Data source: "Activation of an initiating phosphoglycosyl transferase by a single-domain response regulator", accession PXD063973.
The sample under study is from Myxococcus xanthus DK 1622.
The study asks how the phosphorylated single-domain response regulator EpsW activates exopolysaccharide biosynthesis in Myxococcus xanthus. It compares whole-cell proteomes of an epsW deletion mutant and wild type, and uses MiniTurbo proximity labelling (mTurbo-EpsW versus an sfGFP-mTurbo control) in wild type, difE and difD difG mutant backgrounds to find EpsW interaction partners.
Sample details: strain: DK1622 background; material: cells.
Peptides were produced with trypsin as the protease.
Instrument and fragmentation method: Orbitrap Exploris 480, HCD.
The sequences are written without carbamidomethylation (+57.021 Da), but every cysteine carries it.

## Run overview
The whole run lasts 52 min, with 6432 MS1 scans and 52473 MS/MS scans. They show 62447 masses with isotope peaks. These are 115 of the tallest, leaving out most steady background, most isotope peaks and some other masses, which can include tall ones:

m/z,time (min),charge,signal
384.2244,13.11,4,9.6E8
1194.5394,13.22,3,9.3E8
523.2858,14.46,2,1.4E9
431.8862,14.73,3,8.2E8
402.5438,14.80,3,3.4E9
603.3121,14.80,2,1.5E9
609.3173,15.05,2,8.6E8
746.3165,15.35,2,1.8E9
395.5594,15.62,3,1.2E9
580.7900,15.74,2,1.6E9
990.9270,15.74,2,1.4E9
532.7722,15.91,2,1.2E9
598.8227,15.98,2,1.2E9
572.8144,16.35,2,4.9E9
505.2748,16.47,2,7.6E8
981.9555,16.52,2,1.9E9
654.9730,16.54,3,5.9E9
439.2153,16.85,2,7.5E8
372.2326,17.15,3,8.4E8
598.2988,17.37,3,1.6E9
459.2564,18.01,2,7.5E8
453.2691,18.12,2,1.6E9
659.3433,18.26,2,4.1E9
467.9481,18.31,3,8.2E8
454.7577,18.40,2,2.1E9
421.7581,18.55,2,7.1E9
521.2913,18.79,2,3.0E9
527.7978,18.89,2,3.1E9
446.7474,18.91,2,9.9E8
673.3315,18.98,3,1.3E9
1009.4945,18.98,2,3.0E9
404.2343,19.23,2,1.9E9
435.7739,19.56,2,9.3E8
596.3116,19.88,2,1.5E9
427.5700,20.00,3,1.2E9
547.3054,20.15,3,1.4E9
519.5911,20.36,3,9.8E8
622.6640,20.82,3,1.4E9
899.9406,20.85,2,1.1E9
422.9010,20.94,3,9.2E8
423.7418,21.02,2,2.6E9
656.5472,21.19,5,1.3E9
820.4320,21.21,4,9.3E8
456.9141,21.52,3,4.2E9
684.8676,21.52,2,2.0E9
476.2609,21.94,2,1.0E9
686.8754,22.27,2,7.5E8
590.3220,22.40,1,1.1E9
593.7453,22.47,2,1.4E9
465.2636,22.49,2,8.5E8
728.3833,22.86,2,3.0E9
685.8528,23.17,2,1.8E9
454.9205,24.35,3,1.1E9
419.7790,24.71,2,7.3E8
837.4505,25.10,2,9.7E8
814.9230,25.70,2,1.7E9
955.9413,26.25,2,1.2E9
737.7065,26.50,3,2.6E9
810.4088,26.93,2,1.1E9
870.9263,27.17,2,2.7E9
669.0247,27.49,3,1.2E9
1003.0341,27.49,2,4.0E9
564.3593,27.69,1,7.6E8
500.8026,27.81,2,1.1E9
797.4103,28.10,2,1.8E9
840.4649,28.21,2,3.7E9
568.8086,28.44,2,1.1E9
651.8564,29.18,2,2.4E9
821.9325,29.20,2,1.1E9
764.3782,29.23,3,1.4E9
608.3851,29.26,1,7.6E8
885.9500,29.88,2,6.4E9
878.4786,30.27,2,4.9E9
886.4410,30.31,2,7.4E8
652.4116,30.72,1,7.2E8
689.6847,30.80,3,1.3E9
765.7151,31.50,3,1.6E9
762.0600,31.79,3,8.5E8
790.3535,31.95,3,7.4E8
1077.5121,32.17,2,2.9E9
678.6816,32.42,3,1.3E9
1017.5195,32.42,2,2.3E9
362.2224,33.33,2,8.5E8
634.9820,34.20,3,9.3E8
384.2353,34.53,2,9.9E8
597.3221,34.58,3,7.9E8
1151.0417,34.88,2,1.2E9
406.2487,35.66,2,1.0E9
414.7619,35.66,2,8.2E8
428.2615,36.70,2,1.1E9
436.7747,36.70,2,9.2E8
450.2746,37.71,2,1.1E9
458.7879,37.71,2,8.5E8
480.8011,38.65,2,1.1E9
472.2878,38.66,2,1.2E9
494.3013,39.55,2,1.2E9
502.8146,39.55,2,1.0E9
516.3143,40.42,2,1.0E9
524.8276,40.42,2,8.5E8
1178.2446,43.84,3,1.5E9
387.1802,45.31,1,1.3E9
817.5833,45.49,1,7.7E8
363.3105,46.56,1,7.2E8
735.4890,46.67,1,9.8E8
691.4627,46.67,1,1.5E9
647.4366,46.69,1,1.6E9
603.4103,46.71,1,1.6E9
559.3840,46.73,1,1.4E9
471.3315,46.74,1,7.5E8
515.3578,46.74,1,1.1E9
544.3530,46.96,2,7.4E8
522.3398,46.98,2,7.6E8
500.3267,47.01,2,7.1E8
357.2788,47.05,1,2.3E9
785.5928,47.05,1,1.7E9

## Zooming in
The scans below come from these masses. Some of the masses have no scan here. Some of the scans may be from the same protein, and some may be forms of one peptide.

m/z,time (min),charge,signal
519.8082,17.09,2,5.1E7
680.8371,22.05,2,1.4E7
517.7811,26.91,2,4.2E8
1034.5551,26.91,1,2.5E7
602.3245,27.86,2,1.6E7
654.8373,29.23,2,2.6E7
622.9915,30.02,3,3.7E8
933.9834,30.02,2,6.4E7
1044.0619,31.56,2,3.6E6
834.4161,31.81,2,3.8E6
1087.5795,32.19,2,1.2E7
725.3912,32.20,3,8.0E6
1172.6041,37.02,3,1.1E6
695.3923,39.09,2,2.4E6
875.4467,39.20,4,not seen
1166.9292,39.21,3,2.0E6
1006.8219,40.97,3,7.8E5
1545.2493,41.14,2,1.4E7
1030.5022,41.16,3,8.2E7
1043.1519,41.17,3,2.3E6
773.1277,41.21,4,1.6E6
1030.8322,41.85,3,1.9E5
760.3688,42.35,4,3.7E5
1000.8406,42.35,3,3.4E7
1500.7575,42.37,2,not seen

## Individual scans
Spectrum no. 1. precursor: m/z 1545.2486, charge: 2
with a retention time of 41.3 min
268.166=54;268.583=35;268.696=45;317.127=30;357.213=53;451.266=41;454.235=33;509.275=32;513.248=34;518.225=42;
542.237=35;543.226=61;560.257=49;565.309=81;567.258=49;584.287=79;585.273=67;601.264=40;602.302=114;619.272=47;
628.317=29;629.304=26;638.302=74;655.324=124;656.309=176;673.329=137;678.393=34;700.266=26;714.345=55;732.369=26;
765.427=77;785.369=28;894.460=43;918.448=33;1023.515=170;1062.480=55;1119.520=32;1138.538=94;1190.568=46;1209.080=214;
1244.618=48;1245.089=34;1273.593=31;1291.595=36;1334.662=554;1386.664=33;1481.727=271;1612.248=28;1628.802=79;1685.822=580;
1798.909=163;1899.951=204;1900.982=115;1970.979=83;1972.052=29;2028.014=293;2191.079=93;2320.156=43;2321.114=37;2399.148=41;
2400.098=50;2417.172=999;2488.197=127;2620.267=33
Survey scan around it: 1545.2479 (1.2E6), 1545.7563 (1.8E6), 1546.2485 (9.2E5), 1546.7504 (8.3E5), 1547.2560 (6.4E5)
Identified fragments:
| m/z | ion |
|---|---|
| 451.266 | y3 |
| 565.309 | y4 |
| 678.393 | y5 |
| 765.427 | y6 |
| 894.460 | y7 |
| 1023.515 | y8 |
| 1138.538 | y9 |
| 1334.662 | y11 |
| 1481.727 | y12 |
| 1628.802 | y13 |
| 1685.822 | y14 |
| 1798.909 | y15 |
| 1899.951 | y16 |
| 1970.979 | y17 |
| 2028.014 | y18 |
| 2191.079 | y19 |
| 2320.156 | y20 |
| 2417.172 | y21 |
| 1209.080 | y21 2+ |
| 2488.197 | y22 |
| 1244.618 | y22 2+ |
| 357.213 | b4 |
| 602.302 | b6 |
| 673.329 | b7 |
| 1062.480 | b10 |
| 1119.520 | b11 |
| 1190.568 | b12 |
| 1291.595 | b13 |
| 2399.148 | y21-H2O |
| 2400.098 | y21-NH3 |
| 268.166 | b3-H2O |
| 454.235 | b5-NH3 |
| 584.287 | b6-H2O |
| 585.273 | b6-NH3 |
| 655.324 | b7-H2O |
| 656.309 | b7-NH3 |
| 1273.593 | b13-H2O |
| 1386.664 | b14-H2O |
| 317.127 | internal ANM |
| 518.225 | internal PEYGA |
| 619.272 | internal PEYGAT |
Top hit: ATIANMAPEYGATIGFFPVDEESLNYLR
ID confidence: secure

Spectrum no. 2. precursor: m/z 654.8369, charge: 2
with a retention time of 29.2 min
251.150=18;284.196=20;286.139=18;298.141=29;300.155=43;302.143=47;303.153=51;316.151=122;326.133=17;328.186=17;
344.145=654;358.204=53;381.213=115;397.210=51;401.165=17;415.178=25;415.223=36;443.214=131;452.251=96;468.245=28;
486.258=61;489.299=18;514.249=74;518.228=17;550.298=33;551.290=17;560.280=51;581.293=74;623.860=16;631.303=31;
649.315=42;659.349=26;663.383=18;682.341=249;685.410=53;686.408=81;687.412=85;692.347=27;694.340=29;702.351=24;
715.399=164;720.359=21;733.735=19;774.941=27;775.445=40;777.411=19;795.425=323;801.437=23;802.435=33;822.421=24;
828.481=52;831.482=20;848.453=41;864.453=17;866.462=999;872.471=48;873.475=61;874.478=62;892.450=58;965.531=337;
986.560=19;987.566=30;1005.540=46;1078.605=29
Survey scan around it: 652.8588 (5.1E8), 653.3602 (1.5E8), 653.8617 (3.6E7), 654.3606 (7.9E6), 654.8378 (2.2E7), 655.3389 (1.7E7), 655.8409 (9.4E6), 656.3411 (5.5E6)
Identified fragments:
| m/z | ion |
|---|---|
| 381.213 | y3 |
| 452.251 | y4 |
| 581.293 | y5 |
| 682.341 | y6 |
| 795.425 | y7 |
| 866.462 | y8 |
| 965.531 | y9 |
| 1078.605 | y10 |
| 344.145 | b3 |
| 443.214 | b4 |
| 514.249 | b5 |
| 777.411 | y7-H2O |
| 848.453 | y8-H2O |
| 326.133 | b3-H2O |
| 316.151 | a3 |
| 486.258 | a5 |
| 284.196 | internal LVA |
| 328.186 | internal DLV |
Top hit: DDLVALTEAYAK
ID confidence: secure

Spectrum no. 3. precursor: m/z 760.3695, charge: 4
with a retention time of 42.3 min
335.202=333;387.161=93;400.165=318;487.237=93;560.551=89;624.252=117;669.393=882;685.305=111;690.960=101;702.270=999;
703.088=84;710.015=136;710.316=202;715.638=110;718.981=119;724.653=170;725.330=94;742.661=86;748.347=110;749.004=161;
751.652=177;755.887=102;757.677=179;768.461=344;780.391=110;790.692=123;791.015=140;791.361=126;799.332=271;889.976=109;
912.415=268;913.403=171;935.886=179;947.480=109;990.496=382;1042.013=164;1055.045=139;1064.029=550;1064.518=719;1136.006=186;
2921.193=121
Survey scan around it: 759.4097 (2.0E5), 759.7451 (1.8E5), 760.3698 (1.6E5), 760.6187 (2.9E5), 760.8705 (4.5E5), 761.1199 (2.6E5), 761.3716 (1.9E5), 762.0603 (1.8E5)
Identified fragments:
| m/z | ion |
|---|---|
| 669.393 | y7 |
| 335.202 | y7 2+ |
| 768.461 | y8 |
| 990.496 | y19 2+ |
| 1064.029 | y20 2+ |
| 387.161 | b3 |
| 702.270 | b6 |
| 799.332 | b7 |
| 400.165 | b7 2+ |
| 912.415 | b8 |
| 935.886 | b16 2+ |
| 1136.006 | b20 2+ |
Top hit: RDDAEDPIFSDTLELDLSTVVPSLAGPK plus a calcium ion in place of two protons (+37.947 Da), site not determined
ID confidence: outside chance
Competing matches: RDDAEDPLFSDTLELDLSTVVPSLAGPK + a calcium ion in place of two protons (+37.947 Da) (site open) (outside chance)

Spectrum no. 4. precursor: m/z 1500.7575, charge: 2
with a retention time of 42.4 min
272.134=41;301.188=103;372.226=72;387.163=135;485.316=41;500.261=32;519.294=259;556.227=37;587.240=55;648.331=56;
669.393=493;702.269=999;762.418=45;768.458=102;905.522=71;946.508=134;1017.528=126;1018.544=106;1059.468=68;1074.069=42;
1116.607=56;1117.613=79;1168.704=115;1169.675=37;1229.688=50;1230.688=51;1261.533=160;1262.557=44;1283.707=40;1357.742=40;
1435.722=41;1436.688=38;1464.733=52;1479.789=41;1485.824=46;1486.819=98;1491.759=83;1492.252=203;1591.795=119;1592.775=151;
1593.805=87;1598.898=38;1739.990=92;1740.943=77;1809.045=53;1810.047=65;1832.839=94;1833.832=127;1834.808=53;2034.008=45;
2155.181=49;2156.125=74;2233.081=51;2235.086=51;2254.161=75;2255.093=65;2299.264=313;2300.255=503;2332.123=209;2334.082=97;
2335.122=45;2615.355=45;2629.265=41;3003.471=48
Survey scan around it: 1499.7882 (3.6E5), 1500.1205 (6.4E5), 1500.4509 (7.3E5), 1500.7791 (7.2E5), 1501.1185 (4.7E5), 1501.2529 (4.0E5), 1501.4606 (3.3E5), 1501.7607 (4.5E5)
Identified fragments:
| m/z | ion |
|---|---|
| 301.188 | y3 |
| 372.226 | y4 |
| 485.316 | y5 |
| 669.393 | y7 |
| 768.458 | y8 |
| 1168.704 | y12 |
| 1283.707 | y13 |
| 1739.990 | y17 |
| 2299.264 | y22 |
| 272.134 | b2 |
| 387.163 | b3 |
| 587.240 | b5 |
| 702.269 | b6 |
| 1059.468 | b9 |
| 1261.533 | b11 |
| 1832.839 | b16 |
| 2233.081 | b20 |
| 2332.123 | b21 |
| 2629.265 | b24 |
| 1491.759 | parent-H2O 2+ |
| 1492.252 | parent-NH3 2+ |
| 1833.832 | b16 isotope |
| 2300.255 | y22 isotope |
Top hit: RDDAEDPIFSDTLELDLSTVVPSLAGPK
ID confidence: uncertain
Competing matches: RDDAEDPLFSDTLELDLSTVVPSLAGPK (uncertain)

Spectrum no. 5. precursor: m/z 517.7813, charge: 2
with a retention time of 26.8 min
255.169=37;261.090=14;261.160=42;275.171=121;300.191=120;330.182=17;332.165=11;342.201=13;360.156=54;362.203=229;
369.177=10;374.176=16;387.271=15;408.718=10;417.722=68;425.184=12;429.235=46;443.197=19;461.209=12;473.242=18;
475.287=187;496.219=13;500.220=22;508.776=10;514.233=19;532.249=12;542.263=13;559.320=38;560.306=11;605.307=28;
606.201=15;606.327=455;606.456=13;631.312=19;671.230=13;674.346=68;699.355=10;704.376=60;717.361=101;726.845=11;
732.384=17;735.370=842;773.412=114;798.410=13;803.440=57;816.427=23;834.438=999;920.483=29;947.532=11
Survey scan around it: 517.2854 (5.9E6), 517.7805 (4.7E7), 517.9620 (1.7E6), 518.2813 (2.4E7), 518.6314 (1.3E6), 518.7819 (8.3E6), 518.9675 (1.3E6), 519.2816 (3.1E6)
Identified fragments:
| m/z | ion |
|---|---|
| 275.171 | y3 |
| 362.203 | y4 |
| 475.287 | y5 |
| 606.327 | y6 |
| 735.370 | y7 |
| 834.438 | y8 |
| 417.722 | y8 2+ |
| 300.191 | b3 |
| 429.235 | b4 |
| 717.361 | y7-H2O |
| 816.427 | y8-H2O |
| 408.718 | y8-H2O 2+ |
| 542.263 | b5-H2O |
| 508.776 | parent-H2O 2+ |
| 261.090 | internal EM |
| 332.165 | internal MLS |
| 342.201 | internal LVE |
| 360.156 | internal VEM |
| 374.176 | internal EML |
| 461.209 | internal EMLS |
| 473.242 | internal LVEM |
Top hit: SLVEMLSAGK
ID confidence: secure

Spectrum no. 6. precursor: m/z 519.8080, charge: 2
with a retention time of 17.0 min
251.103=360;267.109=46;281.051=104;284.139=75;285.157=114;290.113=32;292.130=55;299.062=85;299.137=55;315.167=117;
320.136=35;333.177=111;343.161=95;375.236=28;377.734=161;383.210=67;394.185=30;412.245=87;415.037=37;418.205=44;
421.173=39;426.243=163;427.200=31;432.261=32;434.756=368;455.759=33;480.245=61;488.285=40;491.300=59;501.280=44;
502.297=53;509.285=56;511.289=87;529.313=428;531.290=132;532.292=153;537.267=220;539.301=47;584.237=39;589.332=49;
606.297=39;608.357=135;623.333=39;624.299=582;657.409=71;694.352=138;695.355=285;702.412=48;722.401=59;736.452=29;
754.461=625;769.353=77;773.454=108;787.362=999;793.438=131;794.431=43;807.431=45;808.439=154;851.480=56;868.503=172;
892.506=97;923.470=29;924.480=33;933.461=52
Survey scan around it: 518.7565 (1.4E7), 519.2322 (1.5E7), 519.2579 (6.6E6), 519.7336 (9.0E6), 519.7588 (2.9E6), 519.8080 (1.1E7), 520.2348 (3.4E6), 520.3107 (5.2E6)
Identified fragments:
| m/z | ion |
|---|---|
| 432.261 | y3 |
| 529.313 | y4 |
| 657.409 | y5 |
| 754.461 | y6 |
| 377.734 | y6 2+ |
| 868.503 | y7 |
| 434.756 | y7 2+ |
| 491.300 | y8 2+ |
| 285.157 | b3 |
| 793.438 | b7 |
| 892.506 | b8 |
| 851.480 | y7-NH3 |
| 426.243 | y7-NH3 2+ |
| 383.210 | internal PWV |
| 509.285 | internal PKPW |
| 608.357 | internal PKPWV |
Top hit: GLNPKPWVK
ID confidence: secure
Another precursor seems to contribute: SYYSGFEGK [z=2] - b2 251.103, y3 333.177, y4 480.245, y5 537.267, y6 624.299, y7 787.362

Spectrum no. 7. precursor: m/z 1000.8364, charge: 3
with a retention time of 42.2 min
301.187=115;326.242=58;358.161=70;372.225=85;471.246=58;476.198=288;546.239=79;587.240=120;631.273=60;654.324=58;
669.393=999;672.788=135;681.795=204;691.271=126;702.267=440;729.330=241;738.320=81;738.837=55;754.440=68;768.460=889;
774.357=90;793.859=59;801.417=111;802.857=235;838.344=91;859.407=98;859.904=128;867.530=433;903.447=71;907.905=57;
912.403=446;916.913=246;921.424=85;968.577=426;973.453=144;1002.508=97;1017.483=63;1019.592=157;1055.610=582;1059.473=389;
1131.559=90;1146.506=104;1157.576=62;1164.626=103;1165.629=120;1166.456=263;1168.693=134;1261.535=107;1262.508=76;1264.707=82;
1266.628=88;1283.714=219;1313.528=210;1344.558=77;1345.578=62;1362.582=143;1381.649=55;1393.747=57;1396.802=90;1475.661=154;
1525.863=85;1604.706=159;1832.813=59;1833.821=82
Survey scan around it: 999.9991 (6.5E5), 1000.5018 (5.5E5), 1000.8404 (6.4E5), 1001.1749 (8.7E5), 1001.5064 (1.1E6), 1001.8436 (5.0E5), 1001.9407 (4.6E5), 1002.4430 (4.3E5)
Identified fragments:
| m/z | ion |
|---|---|
| 301.187 | y3 |
| 372.225 | y4 |
| 669.393 | y7 |
| 768.460 | y8 |
| 867.530 | y9 |
| 968.577 | y10 |
| 1055.610 | y11 |
| 1168.693 | y12 |
| 1283.714 | y13 |
| 1396.802 | y14 |
| 587.240 | b5 |
| 702.267 | b6 |
| 912.403 | b8 |
| 1059.473 | b9 |
| 1146.506 | b10 |
| 1261.535 | b11 |
| 631.273 | b11 2+ |
| 1362.582 | b12 |
| 681.795 | b12 2+ |
| 1475.661 | b13 |
| 1604.706 | b14 |
| 802.857 | b14 2+ |
| 1832.813 | b16 |
| 916.913 | b16 2+ |
| 973.453 | b17 2+ |
| 1344.558 | b12-H2O |
| 672.788 | b12-H2O 2+ |
| 729.330 | b13-H2O 2+ |
| 793.859 | b14-H2O 2+ |
| 907.905 | b16-H2O 2+ |
| 358.161 | internal ELD |
| 471.246 | internal LELD |
| 1833.821 | b16 isotope |
Top hit: RDDAEDPIFSDTLELDLSTVVPSLAGPK
ID confidence: uncertain
Competing matches: RDDAEDPLFSDTLELDLSTVVPSLAGPK (uncertain)

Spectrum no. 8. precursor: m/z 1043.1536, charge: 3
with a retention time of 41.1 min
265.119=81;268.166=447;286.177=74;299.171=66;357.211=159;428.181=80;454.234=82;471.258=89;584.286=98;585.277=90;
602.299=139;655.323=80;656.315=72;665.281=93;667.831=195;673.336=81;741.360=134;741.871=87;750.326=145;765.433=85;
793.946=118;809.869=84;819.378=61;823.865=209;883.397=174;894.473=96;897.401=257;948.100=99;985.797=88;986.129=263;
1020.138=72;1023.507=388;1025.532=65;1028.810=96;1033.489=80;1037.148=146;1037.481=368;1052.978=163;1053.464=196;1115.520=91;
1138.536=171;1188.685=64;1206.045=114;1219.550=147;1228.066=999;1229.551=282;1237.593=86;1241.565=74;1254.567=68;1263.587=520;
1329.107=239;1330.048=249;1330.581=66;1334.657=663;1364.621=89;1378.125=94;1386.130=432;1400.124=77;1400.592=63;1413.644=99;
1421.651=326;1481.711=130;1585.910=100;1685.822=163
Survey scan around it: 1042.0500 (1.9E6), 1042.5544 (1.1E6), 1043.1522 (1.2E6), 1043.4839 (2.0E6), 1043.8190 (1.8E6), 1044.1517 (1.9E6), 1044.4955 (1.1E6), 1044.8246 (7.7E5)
Identified fragments:
| m/z | ion |
|---|---|
| 765.433 | y6 |
| 894.473 | y7 |
| 1023.507 | y8 |
| 1138.536 | y9 |
| 1237.593 | y10 |
| 1334.657 | y11 |
| 667.831 | y11 2+ |
| 1481.711 | y12 |
| 741.360 | y12 2+ |
| 1685.822 | y14 |
| 1228.066 | y21 2+ |
| 1263.587 | y22 2+ |
| 1329.107 | y23 2+ |
| 1386.130 | y24 2+ |
| 1421.651 | y25 2+ |
| 948.100 | y25 3+ |
| 985.797 | y26 3+ |
| 286.177 | b3 |
| 357.211 | b4 |
| 471.258 | b5 |
| 602.299 | b6 |
| 673.336 | b7 |
| 1219.550 | y21-NH3 2+ |
| 1254.567 | y22-H2O 2+ |
| 268.166 | b3-H2O |
| 454.234 | b5-NH3 |
| 584.286 | b6-H2O |
| 585.277 | b6-NH3 |
| 655.323 | b7-H2O |
| 656.315 | b7-NH3 |
| 1037.148 | parent-H2O 3+ |
| 1037.481 | parent-NH3 3+ |
| 299.171 | internal IAN |
| 986.129 | y26 3+ isotope |
Top hit: ATIANMAPEYGATIGFFPVDEESLNYLR plus a calcium ion in place of two protons (+37.947 Da), site not determined
ID confidence: uncertain

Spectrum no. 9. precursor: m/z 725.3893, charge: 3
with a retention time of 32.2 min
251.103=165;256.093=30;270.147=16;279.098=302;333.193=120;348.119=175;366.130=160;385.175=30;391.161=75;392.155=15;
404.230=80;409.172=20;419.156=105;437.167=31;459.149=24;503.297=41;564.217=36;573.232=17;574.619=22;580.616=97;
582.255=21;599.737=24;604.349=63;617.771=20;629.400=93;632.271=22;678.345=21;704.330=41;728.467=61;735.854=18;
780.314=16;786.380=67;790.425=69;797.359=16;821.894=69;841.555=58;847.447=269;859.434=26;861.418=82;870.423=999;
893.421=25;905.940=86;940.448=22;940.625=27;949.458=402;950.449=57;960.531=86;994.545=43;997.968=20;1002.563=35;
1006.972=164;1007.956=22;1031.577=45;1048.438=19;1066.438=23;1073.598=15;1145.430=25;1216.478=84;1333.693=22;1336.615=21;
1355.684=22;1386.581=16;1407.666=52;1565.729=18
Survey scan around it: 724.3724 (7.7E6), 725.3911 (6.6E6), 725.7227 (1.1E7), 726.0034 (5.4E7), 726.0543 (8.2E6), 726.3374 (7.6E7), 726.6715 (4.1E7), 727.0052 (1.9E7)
Identified fragments:
| m/z | ion |
|---|---|
| 629.400 | y7 |
| 728.467 | y8 |
| 841.555 | y9 |
| 940.625 | y10 |
| 1066.438 | b10 |
| 632.271 | b6-H2O |
| 1048.438 | b10-H2O |
Top hit: SITSCTNTSNPAVLVGAGILAK
ID confidence: uncertain

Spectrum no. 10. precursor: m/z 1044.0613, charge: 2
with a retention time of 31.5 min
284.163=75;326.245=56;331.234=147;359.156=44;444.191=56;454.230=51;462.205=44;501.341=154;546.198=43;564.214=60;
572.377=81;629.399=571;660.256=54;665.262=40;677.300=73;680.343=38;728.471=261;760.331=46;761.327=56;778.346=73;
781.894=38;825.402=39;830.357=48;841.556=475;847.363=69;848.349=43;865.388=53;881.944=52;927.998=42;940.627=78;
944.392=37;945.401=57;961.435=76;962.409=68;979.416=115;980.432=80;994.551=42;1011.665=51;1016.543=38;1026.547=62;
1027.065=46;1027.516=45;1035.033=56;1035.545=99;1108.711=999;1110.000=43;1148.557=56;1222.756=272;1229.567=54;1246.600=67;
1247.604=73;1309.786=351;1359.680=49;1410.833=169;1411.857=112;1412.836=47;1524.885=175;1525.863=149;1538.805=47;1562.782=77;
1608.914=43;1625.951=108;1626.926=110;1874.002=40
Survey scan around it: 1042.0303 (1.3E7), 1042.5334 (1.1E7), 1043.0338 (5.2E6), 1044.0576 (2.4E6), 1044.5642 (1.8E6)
Identified fragments:
| m/z | ion |
|---|---|
| 331.234 | y3 |
| 501.341 | y5 |
| 572.377 | y6 |
| 629.399 | y7 |
| 728.471 | y8 |
| 841.556 | y9 |
| 940.627 | y10 |
| 1011.665 | y11 |
| 1108.711 | y12 |
| 1222.756 | y13 |
| 1309.786 | y14 |
| 1410.833 | y15 |
| 1524.885 | y16 |
| 1625.951 | y17 |
| 462.205 | b4 |
| 677.300 | b6 |
| 778.346 | b7 |
| 865.388 | b8 |
| 979.416 | b9 |
| 1246.600 | b12 |
| 1359.680 | b13 |
| 1608.914 | y17-NH3 |
| 927.998 | y19-H2O 2+ |
| 284.163 | b3-H2O |
| 444.191 | b4-H2O |
| 660.256 | b6-NH3 |
| 760.331 | b7-H2O |
| 761.327 | b7-NH3 |
| 847.363 | b8-H2O |
| 848.349 | b8-NH3 |
| 962.409 | b9-NH3 |
| 1229.567 | b12-NH3 |
| 1035.545 | parent-NH3 2+ |
| 1247.604 | b12 isotope |
Top hit: ITSCTNTSNPAVLVGAGILAK
ID confidence: secure

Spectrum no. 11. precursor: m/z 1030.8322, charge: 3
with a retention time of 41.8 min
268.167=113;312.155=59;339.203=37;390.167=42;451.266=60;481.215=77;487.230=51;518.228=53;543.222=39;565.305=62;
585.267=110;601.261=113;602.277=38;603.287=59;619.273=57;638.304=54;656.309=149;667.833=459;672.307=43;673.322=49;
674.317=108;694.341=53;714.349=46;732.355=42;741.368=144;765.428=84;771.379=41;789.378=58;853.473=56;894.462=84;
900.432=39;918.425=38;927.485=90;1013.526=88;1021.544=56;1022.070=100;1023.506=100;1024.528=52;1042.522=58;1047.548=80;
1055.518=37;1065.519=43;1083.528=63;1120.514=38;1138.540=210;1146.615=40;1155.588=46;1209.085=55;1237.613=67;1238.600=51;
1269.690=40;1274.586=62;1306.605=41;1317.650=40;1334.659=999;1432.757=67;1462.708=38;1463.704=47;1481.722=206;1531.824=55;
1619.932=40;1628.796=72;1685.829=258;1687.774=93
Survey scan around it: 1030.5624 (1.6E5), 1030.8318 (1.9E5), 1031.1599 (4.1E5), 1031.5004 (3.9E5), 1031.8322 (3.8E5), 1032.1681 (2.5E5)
Compared with scan 1, this peptide measures about 0.99 Da heavier. The peaks in common include scan 1's y7, y8, y9, y11, y12, y13, y14 and y21 2+. Moved by the same mass: scan 1's b6 to 603.287, b7 to 674.317, b11 to 1120.514.
Identified fragments:
| m/z | ion |
|---|---|
| 451.266 | y3 |
| 565.305 | y4 |
| 765.428 | y6 |
| 894.462 | y7 |
| 1023.506 | y8 |
| 1138.540 | y9 |
| 1237.613 | y10 |
| 1334.659 | y11 |
| 667.833 | y11 2+ |
| 1481.722 | y12 |
| 741.368 | y12 2+ |
| 1628.796 | y13 |
| 1685.829 | y14 |
| 1209.085 | y21 2+ |
| 603.287 | b6 |
| 674.317 | b7 |
| 771.379 | b8 |
| 1120.514 | b11 |
| 1462.708 | b15 |
| 1317.650 | y11-NH3 |
| 1463.704 | y12-H2O |
| 732.355 | y12-H2O 2+ |
| 268.167 | b3-H2O |
| 339.203 | b4-H2O |
| 585.267 | b6-H2O |
| 656.309 | b7-H2O |
| 1274.586 | b13-H2O |
| 312.155 | internal PVD |
| 390.167 | internal PEY |
| 518.228 | internal PEYGA |
| 619.273 | internal PEYGAT |
Top hit: ATIAN[Deamidated]MAPEYGATIGFFPVDEESLNYLR
ID confidence: probable

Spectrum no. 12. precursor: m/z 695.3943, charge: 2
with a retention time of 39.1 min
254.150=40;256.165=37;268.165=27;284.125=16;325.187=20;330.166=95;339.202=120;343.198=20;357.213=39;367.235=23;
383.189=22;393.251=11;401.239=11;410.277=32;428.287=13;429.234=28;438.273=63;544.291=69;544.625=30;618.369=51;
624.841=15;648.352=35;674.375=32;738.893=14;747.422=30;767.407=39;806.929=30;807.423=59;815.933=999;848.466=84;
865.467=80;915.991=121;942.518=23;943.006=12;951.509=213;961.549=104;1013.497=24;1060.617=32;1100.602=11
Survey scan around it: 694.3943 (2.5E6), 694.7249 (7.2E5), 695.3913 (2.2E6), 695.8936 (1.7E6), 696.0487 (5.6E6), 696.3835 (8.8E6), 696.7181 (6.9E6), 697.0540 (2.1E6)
Identified fragments:
| m/z | ion |
|---|---|
| 648.352 | y5 |
| 747.422 | y6 |
| 848.466 | y7 |
| 961.549 | y8 |
| 1060.617 | y9 |
| 330.166 | b3 |
| 429.234 | b4 |
| 401.239 | a4 |
Top hit: TDLVLTVTQMLR
ID confidence: probable

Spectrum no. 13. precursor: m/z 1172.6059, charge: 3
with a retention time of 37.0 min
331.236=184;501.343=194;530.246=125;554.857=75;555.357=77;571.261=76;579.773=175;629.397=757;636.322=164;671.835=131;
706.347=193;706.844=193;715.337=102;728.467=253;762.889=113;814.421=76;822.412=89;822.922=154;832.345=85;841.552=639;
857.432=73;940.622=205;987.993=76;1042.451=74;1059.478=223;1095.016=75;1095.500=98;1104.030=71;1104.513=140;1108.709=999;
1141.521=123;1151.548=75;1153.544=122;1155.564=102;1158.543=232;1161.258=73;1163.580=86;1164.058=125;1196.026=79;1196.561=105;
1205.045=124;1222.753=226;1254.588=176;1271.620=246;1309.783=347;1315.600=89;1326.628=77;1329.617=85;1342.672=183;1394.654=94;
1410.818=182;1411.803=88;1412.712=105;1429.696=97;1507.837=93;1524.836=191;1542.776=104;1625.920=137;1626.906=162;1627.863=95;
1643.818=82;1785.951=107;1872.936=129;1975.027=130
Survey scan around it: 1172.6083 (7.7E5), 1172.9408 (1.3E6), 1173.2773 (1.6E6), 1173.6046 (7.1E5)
Relative to scan 10, this peptide measures about 1428.69 Da heavier. The peaks in common include scan 10's y8, y9, y10, y12, y13, y14, y15 and y17.
Identified fragments:
| m/z | ion |
|---|---|
| 331.236 | y3 |
| 501.343 | y5 |
| 629.397 | y7 |
| 728.467 | y8 |
| 841.552 | y9 |
| 940.622 | y10 |
| 1108.709 | y12 |
| 554.857 | y12 2+ |
| 1222.753 | y13 |
| 1309.783 | y14 |
| 1410.818 | y15 |
| 1625.920 | y17 |
| 1785.951 | y18 |
| 832.345 | b7 |
| 1059.478 | b10 |
| 530.246 | b10 2+ |
| 1158.543 | b11 |
| 579.773 | b11 2+ |
| 1271.620 | b12 |
| 636.322 | b12 2+ |
| 1342.672 | b13 |
| 671.835 | b13 2+ |
| 1429.696 | b14 |
| 715.337 | b14 2+ |
| 1542.776 | b15 |
| 1643.818 | b16 |
| 822.412 | b16 2+ |
| 1104.030 | b21 2+ |
| 1394.654 | b27 2+ |
| 555.357 | y6-NH3 |
| 1507.837 | y16-NH3 |
| 1042.451 | b10-NH3 |
| 1141.521 | b11-NH3 |
| 571.261 | b11-NH3 2+ |
| 1254.588 | b12-NH3 |
| 706.347 | b14-H2O 2+ |
| 706.844 | b14-NH3 2+ |
| 762.889 | b15-H2O 2+ |
| 857.432 | b17-NH3 2+ |
| 1095.016 | b21-H2O 2+ |
| 1095.500 | b21-NH3 2+ |
| 1196.026 | b23-NH3 2+ |
| 1329.617 | b26-NH3 2+ |
Top hit: QSYQMGHGAVVIASITSCTNTSNPAVLVGAGILAK
ID confidence: secure

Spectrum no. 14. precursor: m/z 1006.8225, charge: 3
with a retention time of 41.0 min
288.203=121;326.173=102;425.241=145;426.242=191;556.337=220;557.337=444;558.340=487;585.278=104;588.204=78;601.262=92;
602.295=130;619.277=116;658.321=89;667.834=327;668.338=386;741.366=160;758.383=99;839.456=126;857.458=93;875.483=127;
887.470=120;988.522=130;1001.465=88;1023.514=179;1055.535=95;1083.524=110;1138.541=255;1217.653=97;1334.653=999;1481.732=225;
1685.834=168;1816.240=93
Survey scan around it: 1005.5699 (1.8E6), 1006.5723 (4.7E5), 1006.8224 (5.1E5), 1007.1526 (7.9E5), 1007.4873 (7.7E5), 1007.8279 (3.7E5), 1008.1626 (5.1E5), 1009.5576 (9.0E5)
Against scan 1, the neutral mass is about 71.04 Da lighter. Shared peaks include that scan's y8, y9, y11, y12 and y14. Shifted by that mass: scan 1's b7 to 602.295 (b6 here).
Identified fragments:
| m/z | ion |
|---|---|
| 288.203 | y2 |
| 1023.514 | y8 |
| 1138.541 | y9 |
| 1334.653 | y11 |
| 667.834 | y11 2+ |
| 1481.732 | y12 |
| 741.366 | y12 2+ |
| 1685.834 | y14 |
| 602.295 | b6 |
| 585.278 | b6-NH3 |
| 619.277 | internal PEYGAT |
| 668.338 | y11 2+ isotope |
Top hit: TIANMAPEYGATIGFFPVDEESLNYLR
ID confidence: probable

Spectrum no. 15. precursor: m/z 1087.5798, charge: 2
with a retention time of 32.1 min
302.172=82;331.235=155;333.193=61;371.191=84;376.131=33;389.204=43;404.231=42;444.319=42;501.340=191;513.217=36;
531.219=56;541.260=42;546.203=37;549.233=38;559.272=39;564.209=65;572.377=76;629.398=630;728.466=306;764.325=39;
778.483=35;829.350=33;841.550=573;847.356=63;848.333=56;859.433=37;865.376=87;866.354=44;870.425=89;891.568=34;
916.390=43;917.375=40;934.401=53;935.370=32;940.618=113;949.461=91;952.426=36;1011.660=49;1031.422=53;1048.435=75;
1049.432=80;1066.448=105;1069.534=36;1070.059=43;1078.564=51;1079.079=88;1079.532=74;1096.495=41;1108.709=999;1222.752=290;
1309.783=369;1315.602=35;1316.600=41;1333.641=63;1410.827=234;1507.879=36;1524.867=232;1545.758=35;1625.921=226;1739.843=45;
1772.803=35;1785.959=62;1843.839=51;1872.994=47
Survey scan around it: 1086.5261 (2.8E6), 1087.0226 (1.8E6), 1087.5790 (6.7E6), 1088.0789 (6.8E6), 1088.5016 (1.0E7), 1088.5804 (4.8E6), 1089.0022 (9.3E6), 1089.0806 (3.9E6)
Compared with scan 10, this peptide measures about 87.04 Da heavier. The peaks in common include that scan's y10, y11, y12, y13, y14, y15, y16 and y17. Shifted by that mass: scan 10's b4 to 549.233 (b5 here), b6 to 764.325 (b7 here), b7 to 865.376 (b8 here), b9 to 1066.448 (b10 here).
Identified fragments:
| m/z | ion |
|---|---|
| 331.235 | y3 |
| 444.319 | y4 |
| 501.340 | y5 |
| 572.377 | y6 |
| 629.398 | y7 |
| 728.466 | y8 |
| 841.550 | y9 |
| 940.618 | y10 |
| 1011.660 | y11 |
| 1108.709 | y12 |
| 1222.752 | y13 |
| 1309.783 | y14 |
| 1410.827 | y15 |
| 1524.867 | y16 |
| 1625.921 | y17 |
| 1785.959 | y18 |
| 1872.994 | y19 |
| 302.172 | b3 |
| 389.204 | b4 |
| 549.233 | b5 |
| 764.325 | b7 |
| 865.376 | b8 |
| 1066.448 | b10 |
| 1545.758 | b15 |
| 371.191 | b4-H2O |
| 531.219 | b5-H2O |
| 847.356 | b8-H2O |
| 934.401 | b9-H2O |
| 935.370 | b9-NH3 |
| 1048.435 | b10-H2O |
| 1315.602 | b13-H2O |
| 1078.564 | parent-H2O 2+ |
| 376.131 | internal CTN |
| 1049.432 | b10-H2O isotope |
| 1316.600 | b13-H2O isotope |
Top hit: SITSCTNTSNPAVLVGAGILAK
ID confidence: secure

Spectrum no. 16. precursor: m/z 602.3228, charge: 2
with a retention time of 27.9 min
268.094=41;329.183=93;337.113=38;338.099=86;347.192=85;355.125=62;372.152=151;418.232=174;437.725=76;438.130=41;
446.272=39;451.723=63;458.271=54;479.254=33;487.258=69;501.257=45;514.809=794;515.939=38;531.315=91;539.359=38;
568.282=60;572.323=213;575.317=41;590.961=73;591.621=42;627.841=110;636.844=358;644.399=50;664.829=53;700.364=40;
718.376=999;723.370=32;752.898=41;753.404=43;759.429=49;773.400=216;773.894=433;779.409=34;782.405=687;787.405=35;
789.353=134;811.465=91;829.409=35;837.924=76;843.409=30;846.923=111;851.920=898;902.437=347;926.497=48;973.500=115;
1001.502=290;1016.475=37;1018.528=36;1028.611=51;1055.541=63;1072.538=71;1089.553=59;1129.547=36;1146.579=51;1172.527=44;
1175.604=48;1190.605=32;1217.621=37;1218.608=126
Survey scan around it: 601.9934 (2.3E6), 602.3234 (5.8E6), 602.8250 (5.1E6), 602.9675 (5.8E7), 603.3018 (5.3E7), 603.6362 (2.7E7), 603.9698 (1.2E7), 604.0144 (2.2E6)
Identified fragments:
| m/z | ion |
|---|---|
| 789.353 | b7 |
| 902.437 | b8 |
| 451.723 | b8 2+ |
| 1001.502 | b9 |
| 501.257 | b9 2+ |
| 1072.538 | b10 |
Top hit: FTGRPDDLVAL
ID confidence: outside chance

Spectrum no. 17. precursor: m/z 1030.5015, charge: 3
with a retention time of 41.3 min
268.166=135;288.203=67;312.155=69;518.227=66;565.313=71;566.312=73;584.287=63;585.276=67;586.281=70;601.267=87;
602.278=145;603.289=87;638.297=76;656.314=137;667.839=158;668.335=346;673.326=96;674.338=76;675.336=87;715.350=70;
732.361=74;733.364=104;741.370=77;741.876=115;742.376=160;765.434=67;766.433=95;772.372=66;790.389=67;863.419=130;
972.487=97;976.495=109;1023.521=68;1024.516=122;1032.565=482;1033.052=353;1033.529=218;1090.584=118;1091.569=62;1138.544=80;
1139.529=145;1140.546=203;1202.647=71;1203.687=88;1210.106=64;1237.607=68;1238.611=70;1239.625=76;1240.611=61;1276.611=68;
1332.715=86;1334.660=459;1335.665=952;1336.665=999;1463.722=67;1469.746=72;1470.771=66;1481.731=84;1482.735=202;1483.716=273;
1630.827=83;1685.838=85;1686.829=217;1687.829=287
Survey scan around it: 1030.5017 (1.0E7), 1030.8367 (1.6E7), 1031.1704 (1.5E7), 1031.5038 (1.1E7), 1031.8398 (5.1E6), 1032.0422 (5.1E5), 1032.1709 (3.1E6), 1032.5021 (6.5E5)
The same neutral mass as scan 1, at another charge and at about the same time. Shared peaks include that scan's b7, y4, y6, y8, y9, y11, y12 and y14.
Identified fragments:
| m/z | ion |
|---|---|
| 288.203 | y2 |
| 565.313 | y4 |
| 765.434 | y6 |
| 1023.521 | y8 |
| 1138.544 | y9 |
| 1237.607 | y10 |
| 1334.660 | y11 |
| 667.839 | y11 2+ |
| 1481.731 | y12 |
| 741.370 | y12 2+ |
| 1685.838 | y14 |
| 673.326 | b7 |
| 1463.722 | y12-H2O |
| 732.361 | y12-H2O 2+ |
| 268.166 | b3-H2O |
| 584.287 | b6-H2O |
| 585.276 | b6-NH3 |
| 656.314 | b7-NH3 |
| 1024.516 | parent-H2O 3+ |
| 312.155 | internal PVD |
| 518.227 | internal PEYGA |
| 741.876 | y12 2+ isotope |
| 742.376 | y12 2+ 2nd isotope |
| 1238.611 | y10 isotope |
| 1239.625 | y10 2nd isotope |
Top hit: ATIANMAPEYGATIGFFPVDEESLNYLR
ID confidence: probable

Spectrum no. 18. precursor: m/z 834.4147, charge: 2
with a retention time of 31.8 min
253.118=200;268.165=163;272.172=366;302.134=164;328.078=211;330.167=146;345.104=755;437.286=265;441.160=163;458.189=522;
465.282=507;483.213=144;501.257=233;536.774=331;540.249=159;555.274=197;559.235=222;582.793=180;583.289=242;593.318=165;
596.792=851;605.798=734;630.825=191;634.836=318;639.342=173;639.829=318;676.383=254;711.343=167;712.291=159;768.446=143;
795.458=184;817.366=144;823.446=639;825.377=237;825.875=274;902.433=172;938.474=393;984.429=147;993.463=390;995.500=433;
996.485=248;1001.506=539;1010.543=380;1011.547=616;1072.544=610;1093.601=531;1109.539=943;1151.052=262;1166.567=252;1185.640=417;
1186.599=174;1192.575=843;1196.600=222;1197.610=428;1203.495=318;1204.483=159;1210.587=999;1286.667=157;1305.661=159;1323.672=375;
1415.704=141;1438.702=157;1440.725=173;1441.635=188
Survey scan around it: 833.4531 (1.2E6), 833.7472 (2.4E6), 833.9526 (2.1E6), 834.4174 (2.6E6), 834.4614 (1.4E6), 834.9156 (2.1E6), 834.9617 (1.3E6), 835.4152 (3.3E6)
Identified fragments:
| m/z | ion |
|---|---|
| 253.118 | y2 |
| 483.213 | y4 |
| 1109.539 | y10 |
| 902.433 | b8 |
| 1001.506 | b9 |
| 501.257 | b9 2+ |
| 1072.544 | b10 |
| 536.774 | b10 2+ |
| 1185.640 | b11 |
| 593.318 | b11 2+ |
| 1286.667 | b12 |
| 1415.704 | b13 |
| 634.836 | b12-H2O 2+ |
| 302.134 | internal TEA |
Top hit: FTGRPDDLVALTEAY
ID confidence: secure

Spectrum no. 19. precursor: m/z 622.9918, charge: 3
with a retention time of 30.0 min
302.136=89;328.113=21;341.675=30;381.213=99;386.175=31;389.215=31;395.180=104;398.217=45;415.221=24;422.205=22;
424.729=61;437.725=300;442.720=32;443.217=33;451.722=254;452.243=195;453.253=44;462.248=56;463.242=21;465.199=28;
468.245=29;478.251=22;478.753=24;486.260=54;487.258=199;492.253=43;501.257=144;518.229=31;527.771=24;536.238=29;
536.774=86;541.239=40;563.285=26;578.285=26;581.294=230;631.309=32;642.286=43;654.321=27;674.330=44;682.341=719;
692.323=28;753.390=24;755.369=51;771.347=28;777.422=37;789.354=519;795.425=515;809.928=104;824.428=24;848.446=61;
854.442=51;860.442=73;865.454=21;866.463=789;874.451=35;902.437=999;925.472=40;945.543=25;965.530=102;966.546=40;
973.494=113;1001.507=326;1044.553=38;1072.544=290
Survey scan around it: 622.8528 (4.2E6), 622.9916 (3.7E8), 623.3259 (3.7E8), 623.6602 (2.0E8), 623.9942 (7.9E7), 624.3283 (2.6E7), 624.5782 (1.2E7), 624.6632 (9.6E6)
Compared with scan 18, the neutral mass is about 199.14 Da heavier. The peaks in common include scan 18's b8, b9, b9 2+, b10 and b10 2+. Shifted by that mass: scan 18's y4 to 682.341 (y6 here).
Identified fragments:
| m/z | ion |
|---|---|
| 381.213 | y3 |
| 581.294 | y5 |
| 682.341 | y6 |
| 341.675 | y6 2+ |
| 795.425 | y7 |
| 398.217 | y7 2+ |
| 866.463 | y8 |
| 965.530 | y9 |
| 809.928 | y15 2+ |
| 860.442 | y16 2+ |
| 462.248 | b4 |
| 674.330 | b6 |
| 789.354 | b7 |
| 395.180 | b7 2+ |
| 902.437 | b8 |
| 451.722 | b8 2+ |
| 1001.507 | b9 |
| 501.257 | b9 2+ |
| 1072.544 | b10 |
| 536.774 | b10 2+ |
| 563.285 | y5-H2O |
| 777.422 | y7-H2O |
| 389.215 | y7-H2O 2+ |
| 848.446 | y8-H2O |
| 424.729 | y8-H2O 2+ |
| 771.347 | b7-H2O |
| 386.175 | b7-H2O 2+ |
| 442.720 | b8-H2O 2+ |
| 492.253 | b9-H2O 2+ |
| 527.771 | b10-H2O 2+ |
| 1044.553 | a10 |
| 302.136 | internal TEA |
| 328.113 | internal PDD |
| 415.221 | internal ALTE |
| 443.217 | internal DDLV |
| 465.199 | internal TEAY |
Top hit: FTGRPDDLVALTEAYAK
ID confidence: secure

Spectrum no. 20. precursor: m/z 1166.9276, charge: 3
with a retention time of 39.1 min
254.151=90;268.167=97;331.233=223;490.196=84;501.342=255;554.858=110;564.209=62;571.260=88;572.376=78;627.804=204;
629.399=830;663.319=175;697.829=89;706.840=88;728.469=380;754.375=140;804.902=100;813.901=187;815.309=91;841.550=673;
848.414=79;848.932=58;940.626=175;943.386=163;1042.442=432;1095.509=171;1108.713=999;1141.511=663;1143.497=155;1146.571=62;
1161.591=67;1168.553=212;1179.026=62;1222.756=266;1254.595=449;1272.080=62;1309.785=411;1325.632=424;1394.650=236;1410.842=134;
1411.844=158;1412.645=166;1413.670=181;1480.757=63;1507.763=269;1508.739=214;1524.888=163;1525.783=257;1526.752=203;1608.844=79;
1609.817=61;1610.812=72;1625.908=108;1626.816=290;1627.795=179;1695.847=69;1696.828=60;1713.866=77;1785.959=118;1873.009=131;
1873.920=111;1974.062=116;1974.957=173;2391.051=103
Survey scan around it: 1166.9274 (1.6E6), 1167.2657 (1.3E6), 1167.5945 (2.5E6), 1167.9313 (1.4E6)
Relative to scan 13, the neutral mass is about 17.03 Da lighter. Recurring here: that scan's y10, y12, y12 2+, y13, y14, y15, y17 and y18. Shifted by that mass, divided by the ion's charge: that scan's b7 to 815.309, b10 to 1042.442, b11 to 1141.511, b11 2+ to 571.260, b12 to 1254.595.
Identified fragments:
| m/z | ion |
|---|---|
| 331.233 | y3 |
| 501.342 | y5 |
| 572.376 | y6 |
| 629.399 | y7 |
| 728.469 | y8 |
| 841.550 | y9 |
| 940.626 | y10 |
| 1108.713 | y12 |
| 554.858 | y12 2+ |
| 1222.756 | y13 |
| 1309.785 | y14 |
| 1410.842 | y15 |
| 1524.888 | y16 |
| 1625.908 | y17 |
| 1785.959 | y18 |
| 1873.009 | y19 |
| 1974.062 | y20 |
| 490.196 | b4 |
| 815.309 | b7 |
| 943.386 | b9 |
| 1042.442 | b10 |
| 1141.511 | b11 |
| 571.260 | b11 2+ |
| 1254.595 | b12 |
| 627.804 | b12 2+ |
| 1325.632 | b13 |
| 663.319 | b13 2+ |
| 1412.645 | b14 |
| 706.840 | b14 2+ |
| 1626.816 | b16 |
| 813.901 | b16 2+ |
| 1095.509 | b21 2+ |
| 2391.051 | b23 |
| 1394.650 | b14-H2O |
| 697.829 | b14-H2O 2+ |
| 1507.763 | b15-H2O |
| 1508.739 | b15-NH3 |
| 754.375 | b15-H2O 2+ |
| 804.902 | b16-H2O 2+ |
| 1695.847 | b17-H2O |
| 1696.828 | b17-NH3 |
| 848.414 | b17-H2O 2+ |
| 268.167 | internal PAV |
| 1411.844 | y15 isotope |
Top hit: [Gln->pyro-Glu]-QSYQMGHGAVVIASITSCTNTSNPAVLVGAGILAK
ID confidence: secure

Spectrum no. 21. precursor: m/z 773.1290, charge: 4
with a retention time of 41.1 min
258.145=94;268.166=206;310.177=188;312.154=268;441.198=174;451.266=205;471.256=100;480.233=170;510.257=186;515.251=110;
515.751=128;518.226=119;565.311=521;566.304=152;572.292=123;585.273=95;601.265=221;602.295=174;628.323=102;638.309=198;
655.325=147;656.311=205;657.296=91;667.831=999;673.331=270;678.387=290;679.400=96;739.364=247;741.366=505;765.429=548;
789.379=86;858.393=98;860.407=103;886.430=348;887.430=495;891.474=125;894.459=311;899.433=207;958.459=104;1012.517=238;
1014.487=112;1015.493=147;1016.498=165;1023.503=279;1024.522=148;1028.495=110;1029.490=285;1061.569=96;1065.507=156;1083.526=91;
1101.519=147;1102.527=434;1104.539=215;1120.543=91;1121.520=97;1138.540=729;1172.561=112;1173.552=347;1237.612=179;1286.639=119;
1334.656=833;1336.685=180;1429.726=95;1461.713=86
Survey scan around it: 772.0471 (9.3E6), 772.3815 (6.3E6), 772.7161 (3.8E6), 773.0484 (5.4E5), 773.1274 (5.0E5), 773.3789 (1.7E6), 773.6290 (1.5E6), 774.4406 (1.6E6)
The same neutral mass as scan 17, in a different charge state and at about the same time. Recurring here: that scan's y4, y6, y8, y9, y10, y11, y11 2+ and y12 2+.
Identified fragments:
| m/z | ion |
|---|---|
| 451.266 | y3 |
| 565.311 | y4 |
| 678.387 | y5 |
| 765.429 | y6 |
| 894.459 | y7 |
| 1023.503 | y8 |
| 1138.540 | y9 |
| 1237.612 | y10 |
| 1334.656 | y11 |
| 667.831 | y11 2+ |
| 741.366 | y12 2+ |
| 471.256 | b5 |
| 602.295 | b6 |
| 673.331 | b7 |
| 899.433 | b9 |
| 1461.713 | b15 |
| 1120.543 | y9-H2O |
| 1121.520 | y9-NH3 |
| 268.166 | b3-H2O |
| 585.273 | b6-NH3 |
| 655.325 | b7-H2O |
| 656.311 | b7-NH3 |
| 1101.519 | b11-H2O |
| 1172.561 | b12-H2O |
| 312.154 | internal PVD |
| 441.198 | internal PVDE |
| 518.226 | internal PEYGA |
Top hit: ATIANMAPEYGATIGFFPVDEESLNYLR
ID confidence: secure
Another precursor seems to contribute: GLSGDDEVIAALASQFTQAEYK [z=3] - b3 258.145, y2 310.177, y4 510.257, y5 638.309, y6 739.364, y7 886.430, y8 1014.487, b11 1028.495

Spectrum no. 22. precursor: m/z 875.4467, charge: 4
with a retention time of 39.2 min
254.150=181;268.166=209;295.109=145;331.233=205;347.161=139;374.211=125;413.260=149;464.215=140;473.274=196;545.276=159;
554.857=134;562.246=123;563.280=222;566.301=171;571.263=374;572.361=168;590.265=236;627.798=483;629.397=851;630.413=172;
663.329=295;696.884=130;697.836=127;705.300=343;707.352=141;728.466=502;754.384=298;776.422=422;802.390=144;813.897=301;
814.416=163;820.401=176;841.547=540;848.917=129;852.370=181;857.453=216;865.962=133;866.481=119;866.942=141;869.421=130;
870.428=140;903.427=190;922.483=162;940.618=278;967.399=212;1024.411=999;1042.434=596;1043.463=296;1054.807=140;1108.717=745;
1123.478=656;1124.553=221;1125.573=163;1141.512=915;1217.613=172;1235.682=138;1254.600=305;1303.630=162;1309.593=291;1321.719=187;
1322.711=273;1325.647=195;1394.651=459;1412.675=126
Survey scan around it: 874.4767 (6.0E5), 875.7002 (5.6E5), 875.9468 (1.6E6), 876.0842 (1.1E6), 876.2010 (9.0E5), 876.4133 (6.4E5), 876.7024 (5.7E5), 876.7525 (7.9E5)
Same neutral mass as scan 20, in a different charge state and at about the same time. The peaks in common include scan 20's b16 2+, y3, y7, y8, y9, y10, y12 and y12 2+.
Identified fragments:
| m/z | ion |
|---|---|
| 331.233 | y3 |
| 629.397 | y7 |
| 728.466 | y8 |
| 841.547 | y9 |
| 940.618 | y10 |
| 1108.717 | y12 |
| 554.857 | y12 2+ |
| 1042.434 | b10 |
| 1141.512 | b11 |
| 571.263 | b11 2+ |
| 1254.600 | b12 |
| 627.798 | b12 2+ |
| 1325.647 | b13 |
| 663.329 | b13 2+ |
| 1412.675 | b14 |
| 813.897 | b16 2+ |
| 1024.411 | b10-H2O |
| 1123.478 | b11-H2O |
| 562.246 | b11-H2O 2+ |
| 1394.651 | b14-H2O |
| 697.836 | b14-H2O 2+ |
| 754.384 | b15-H2O 2+ |
| 848.917 | b17-NH3 2+ |
| 268.166 | internal PAV |
Top hit: [Gln->pyro-Glu]-QSYQMGHGAVVIASITSCTNTSNPAVLVGAGILAK
ID confidence: probable

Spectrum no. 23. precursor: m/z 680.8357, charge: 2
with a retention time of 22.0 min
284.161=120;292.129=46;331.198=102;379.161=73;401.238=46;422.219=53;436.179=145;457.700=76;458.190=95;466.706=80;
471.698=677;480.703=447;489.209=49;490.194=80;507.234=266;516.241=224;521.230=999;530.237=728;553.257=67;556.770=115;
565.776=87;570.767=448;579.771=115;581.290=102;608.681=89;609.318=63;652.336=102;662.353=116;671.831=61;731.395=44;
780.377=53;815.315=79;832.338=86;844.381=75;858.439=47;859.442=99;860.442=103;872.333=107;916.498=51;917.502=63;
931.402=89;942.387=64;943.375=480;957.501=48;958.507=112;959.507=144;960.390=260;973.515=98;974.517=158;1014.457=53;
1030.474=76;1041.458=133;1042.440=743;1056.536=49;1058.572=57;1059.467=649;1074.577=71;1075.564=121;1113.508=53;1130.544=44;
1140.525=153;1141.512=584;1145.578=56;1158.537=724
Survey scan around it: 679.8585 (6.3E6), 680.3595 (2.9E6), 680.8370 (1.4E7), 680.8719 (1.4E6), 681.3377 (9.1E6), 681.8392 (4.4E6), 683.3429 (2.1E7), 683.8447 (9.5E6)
Against scan 13, the neutral mass is about 2155.14 Da lighter. The peaks in common include scan 13's b7, b10, b10 2+, b11 and b11 2+.
Identified fragments:
| m/z | ion |
|---|---|
| 1145.578 | y11 |
| 379.161 | b3 |
| 832.338 | b7 |
| 960.390 | b9 |
| 480.703 | b9 2+ |
| 1059.467 | b10 |
| 530.237 | b10 2+ |
| 1158.537 | b11 |
| 579.771 | b11 2+ |
| 489.209 | b4-H2O |
| 490.194 | b4-NH3 |
| 815.315 | b7-NH3 |
| 872.333 | b8-NH3 |
| 436.179 | b8-H2O 2+ |
| 942.387 | b9-H2O |
| 943.375 | b9-NH3 |
| 471.698 | b9-H2O 2+ |
| 1041.458 | b10-H2O |
| 1042.440 | b10-NH3 |
| 521.230 | b10-H2O 2+ |
| 1140.525 | b11-H2O |
| 1141.512 | b11-NH3 |
| 570.767 | b11-H2O 2+ |
| 1130.544 | a11 |
| 671.831 | parent-H2O 2+ |
| 292.129 | internal YQ |
Top hit: QSYQMGHGAVVIA
ID confidence: secure

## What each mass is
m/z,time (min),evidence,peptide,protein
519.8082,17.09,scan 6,GLNPKPWVK,acnA
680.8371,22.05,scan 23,QSYQMGHGAVVIA,acnA
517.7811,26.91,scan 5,SLVEMLSAGK,acnA
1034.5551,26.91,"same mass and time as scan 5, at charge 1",SLVEMLSAGK,acnA
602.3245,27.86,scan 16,FTGRPDDLVAL (only a guess),"acnA, if the peptide is right"
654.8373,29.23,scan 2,DDLVALTEAYAK,acnA
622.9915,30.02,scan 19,FTGRPDDLVALTEAYAK,acnA
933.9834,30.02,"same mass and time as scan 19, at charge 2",FTGRPDDLVALTEAYAK,acnA
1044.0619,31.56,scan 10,ITSCTNTSNPAVLVGAGILAK,acnA
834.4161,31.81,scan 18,FTGRPDDLVALTEAY,acnA
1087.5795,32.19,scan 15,SITSCTNTSNPAVLVGAGILAK,acnA
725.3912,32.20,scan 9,SITSCTNTSNPAVLVGAGILAK (uncertain),"acnA, if the peptide is right"
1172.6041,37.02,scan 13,QSYQMGHGAVVIASITSCTNTSNPAVLVGAGILAK,acnA
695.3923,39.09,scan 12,TDLVLTVTQMLR,acnA
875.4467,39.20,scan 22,[Gln->pyro-Glu]-QSYQMGHGAVVIASITSCTNTSNPAVLVGAGILAK,acnA
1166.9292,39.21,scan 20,[Gln->pyro-Glu]-QSYQMGHGAVVIASITSCTNTSNPAVLVGAGILAK,acnA
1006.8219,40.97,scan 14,TIANMAPEYGATIGFFPVDEESLNYLR,acnA
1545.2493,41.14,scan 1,ATIANMAPEYGATIGFFPVDEESLNYLR,acnA
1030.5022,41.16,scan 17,ATIANMAPEYGATIGFFPVDEESLNYLR,acnA
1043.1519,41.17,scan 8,"ATIANMAPEYGATIGFFPVDEESLNYLR plus a calcium ion in place of two protons (+37.947 Da), site not determined (only a guess)","acnA, if the peptide is right"
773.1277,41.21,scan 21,ATIANMAPEYGATIGFFPVDEESLNYLR,acnA
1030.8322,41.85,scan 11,ATIAN[Deamidated]MAPEYGATIGFFPVDEESLNYLR,acnA
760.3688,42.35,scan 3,"RDDAEDPIFSDTLELDLSTVVPSLAGPK and a calcium ion in place of two protons (+37.947 Da), position not fixed by the fragments (only a guess)","acnA, if the peptide is right"
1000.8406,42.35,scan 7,RDDAEDPIFSDTLELDLSTVVPSLAGPK (I or L uncertain),acnA
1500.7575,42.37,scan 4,RDDAEDPIFSDTLELDLSTVVPSLAGPK (I or L uncertain),acnA

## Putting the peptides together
- Scans 1, 2, 4, 5, 6, 7, 10, 11, 12, 13, 14, 15, 17, 18, 19, 20, 21, 22 and 23: 13 peptides of Aconitate hydratase (acnA, Q1DCK3). These scans cover residues 259-270, 295-339, 346-373, 391-400, 434-468 and 474-482 of its 909 residues. Scans 3, 8, 9 and 16 may belong here too.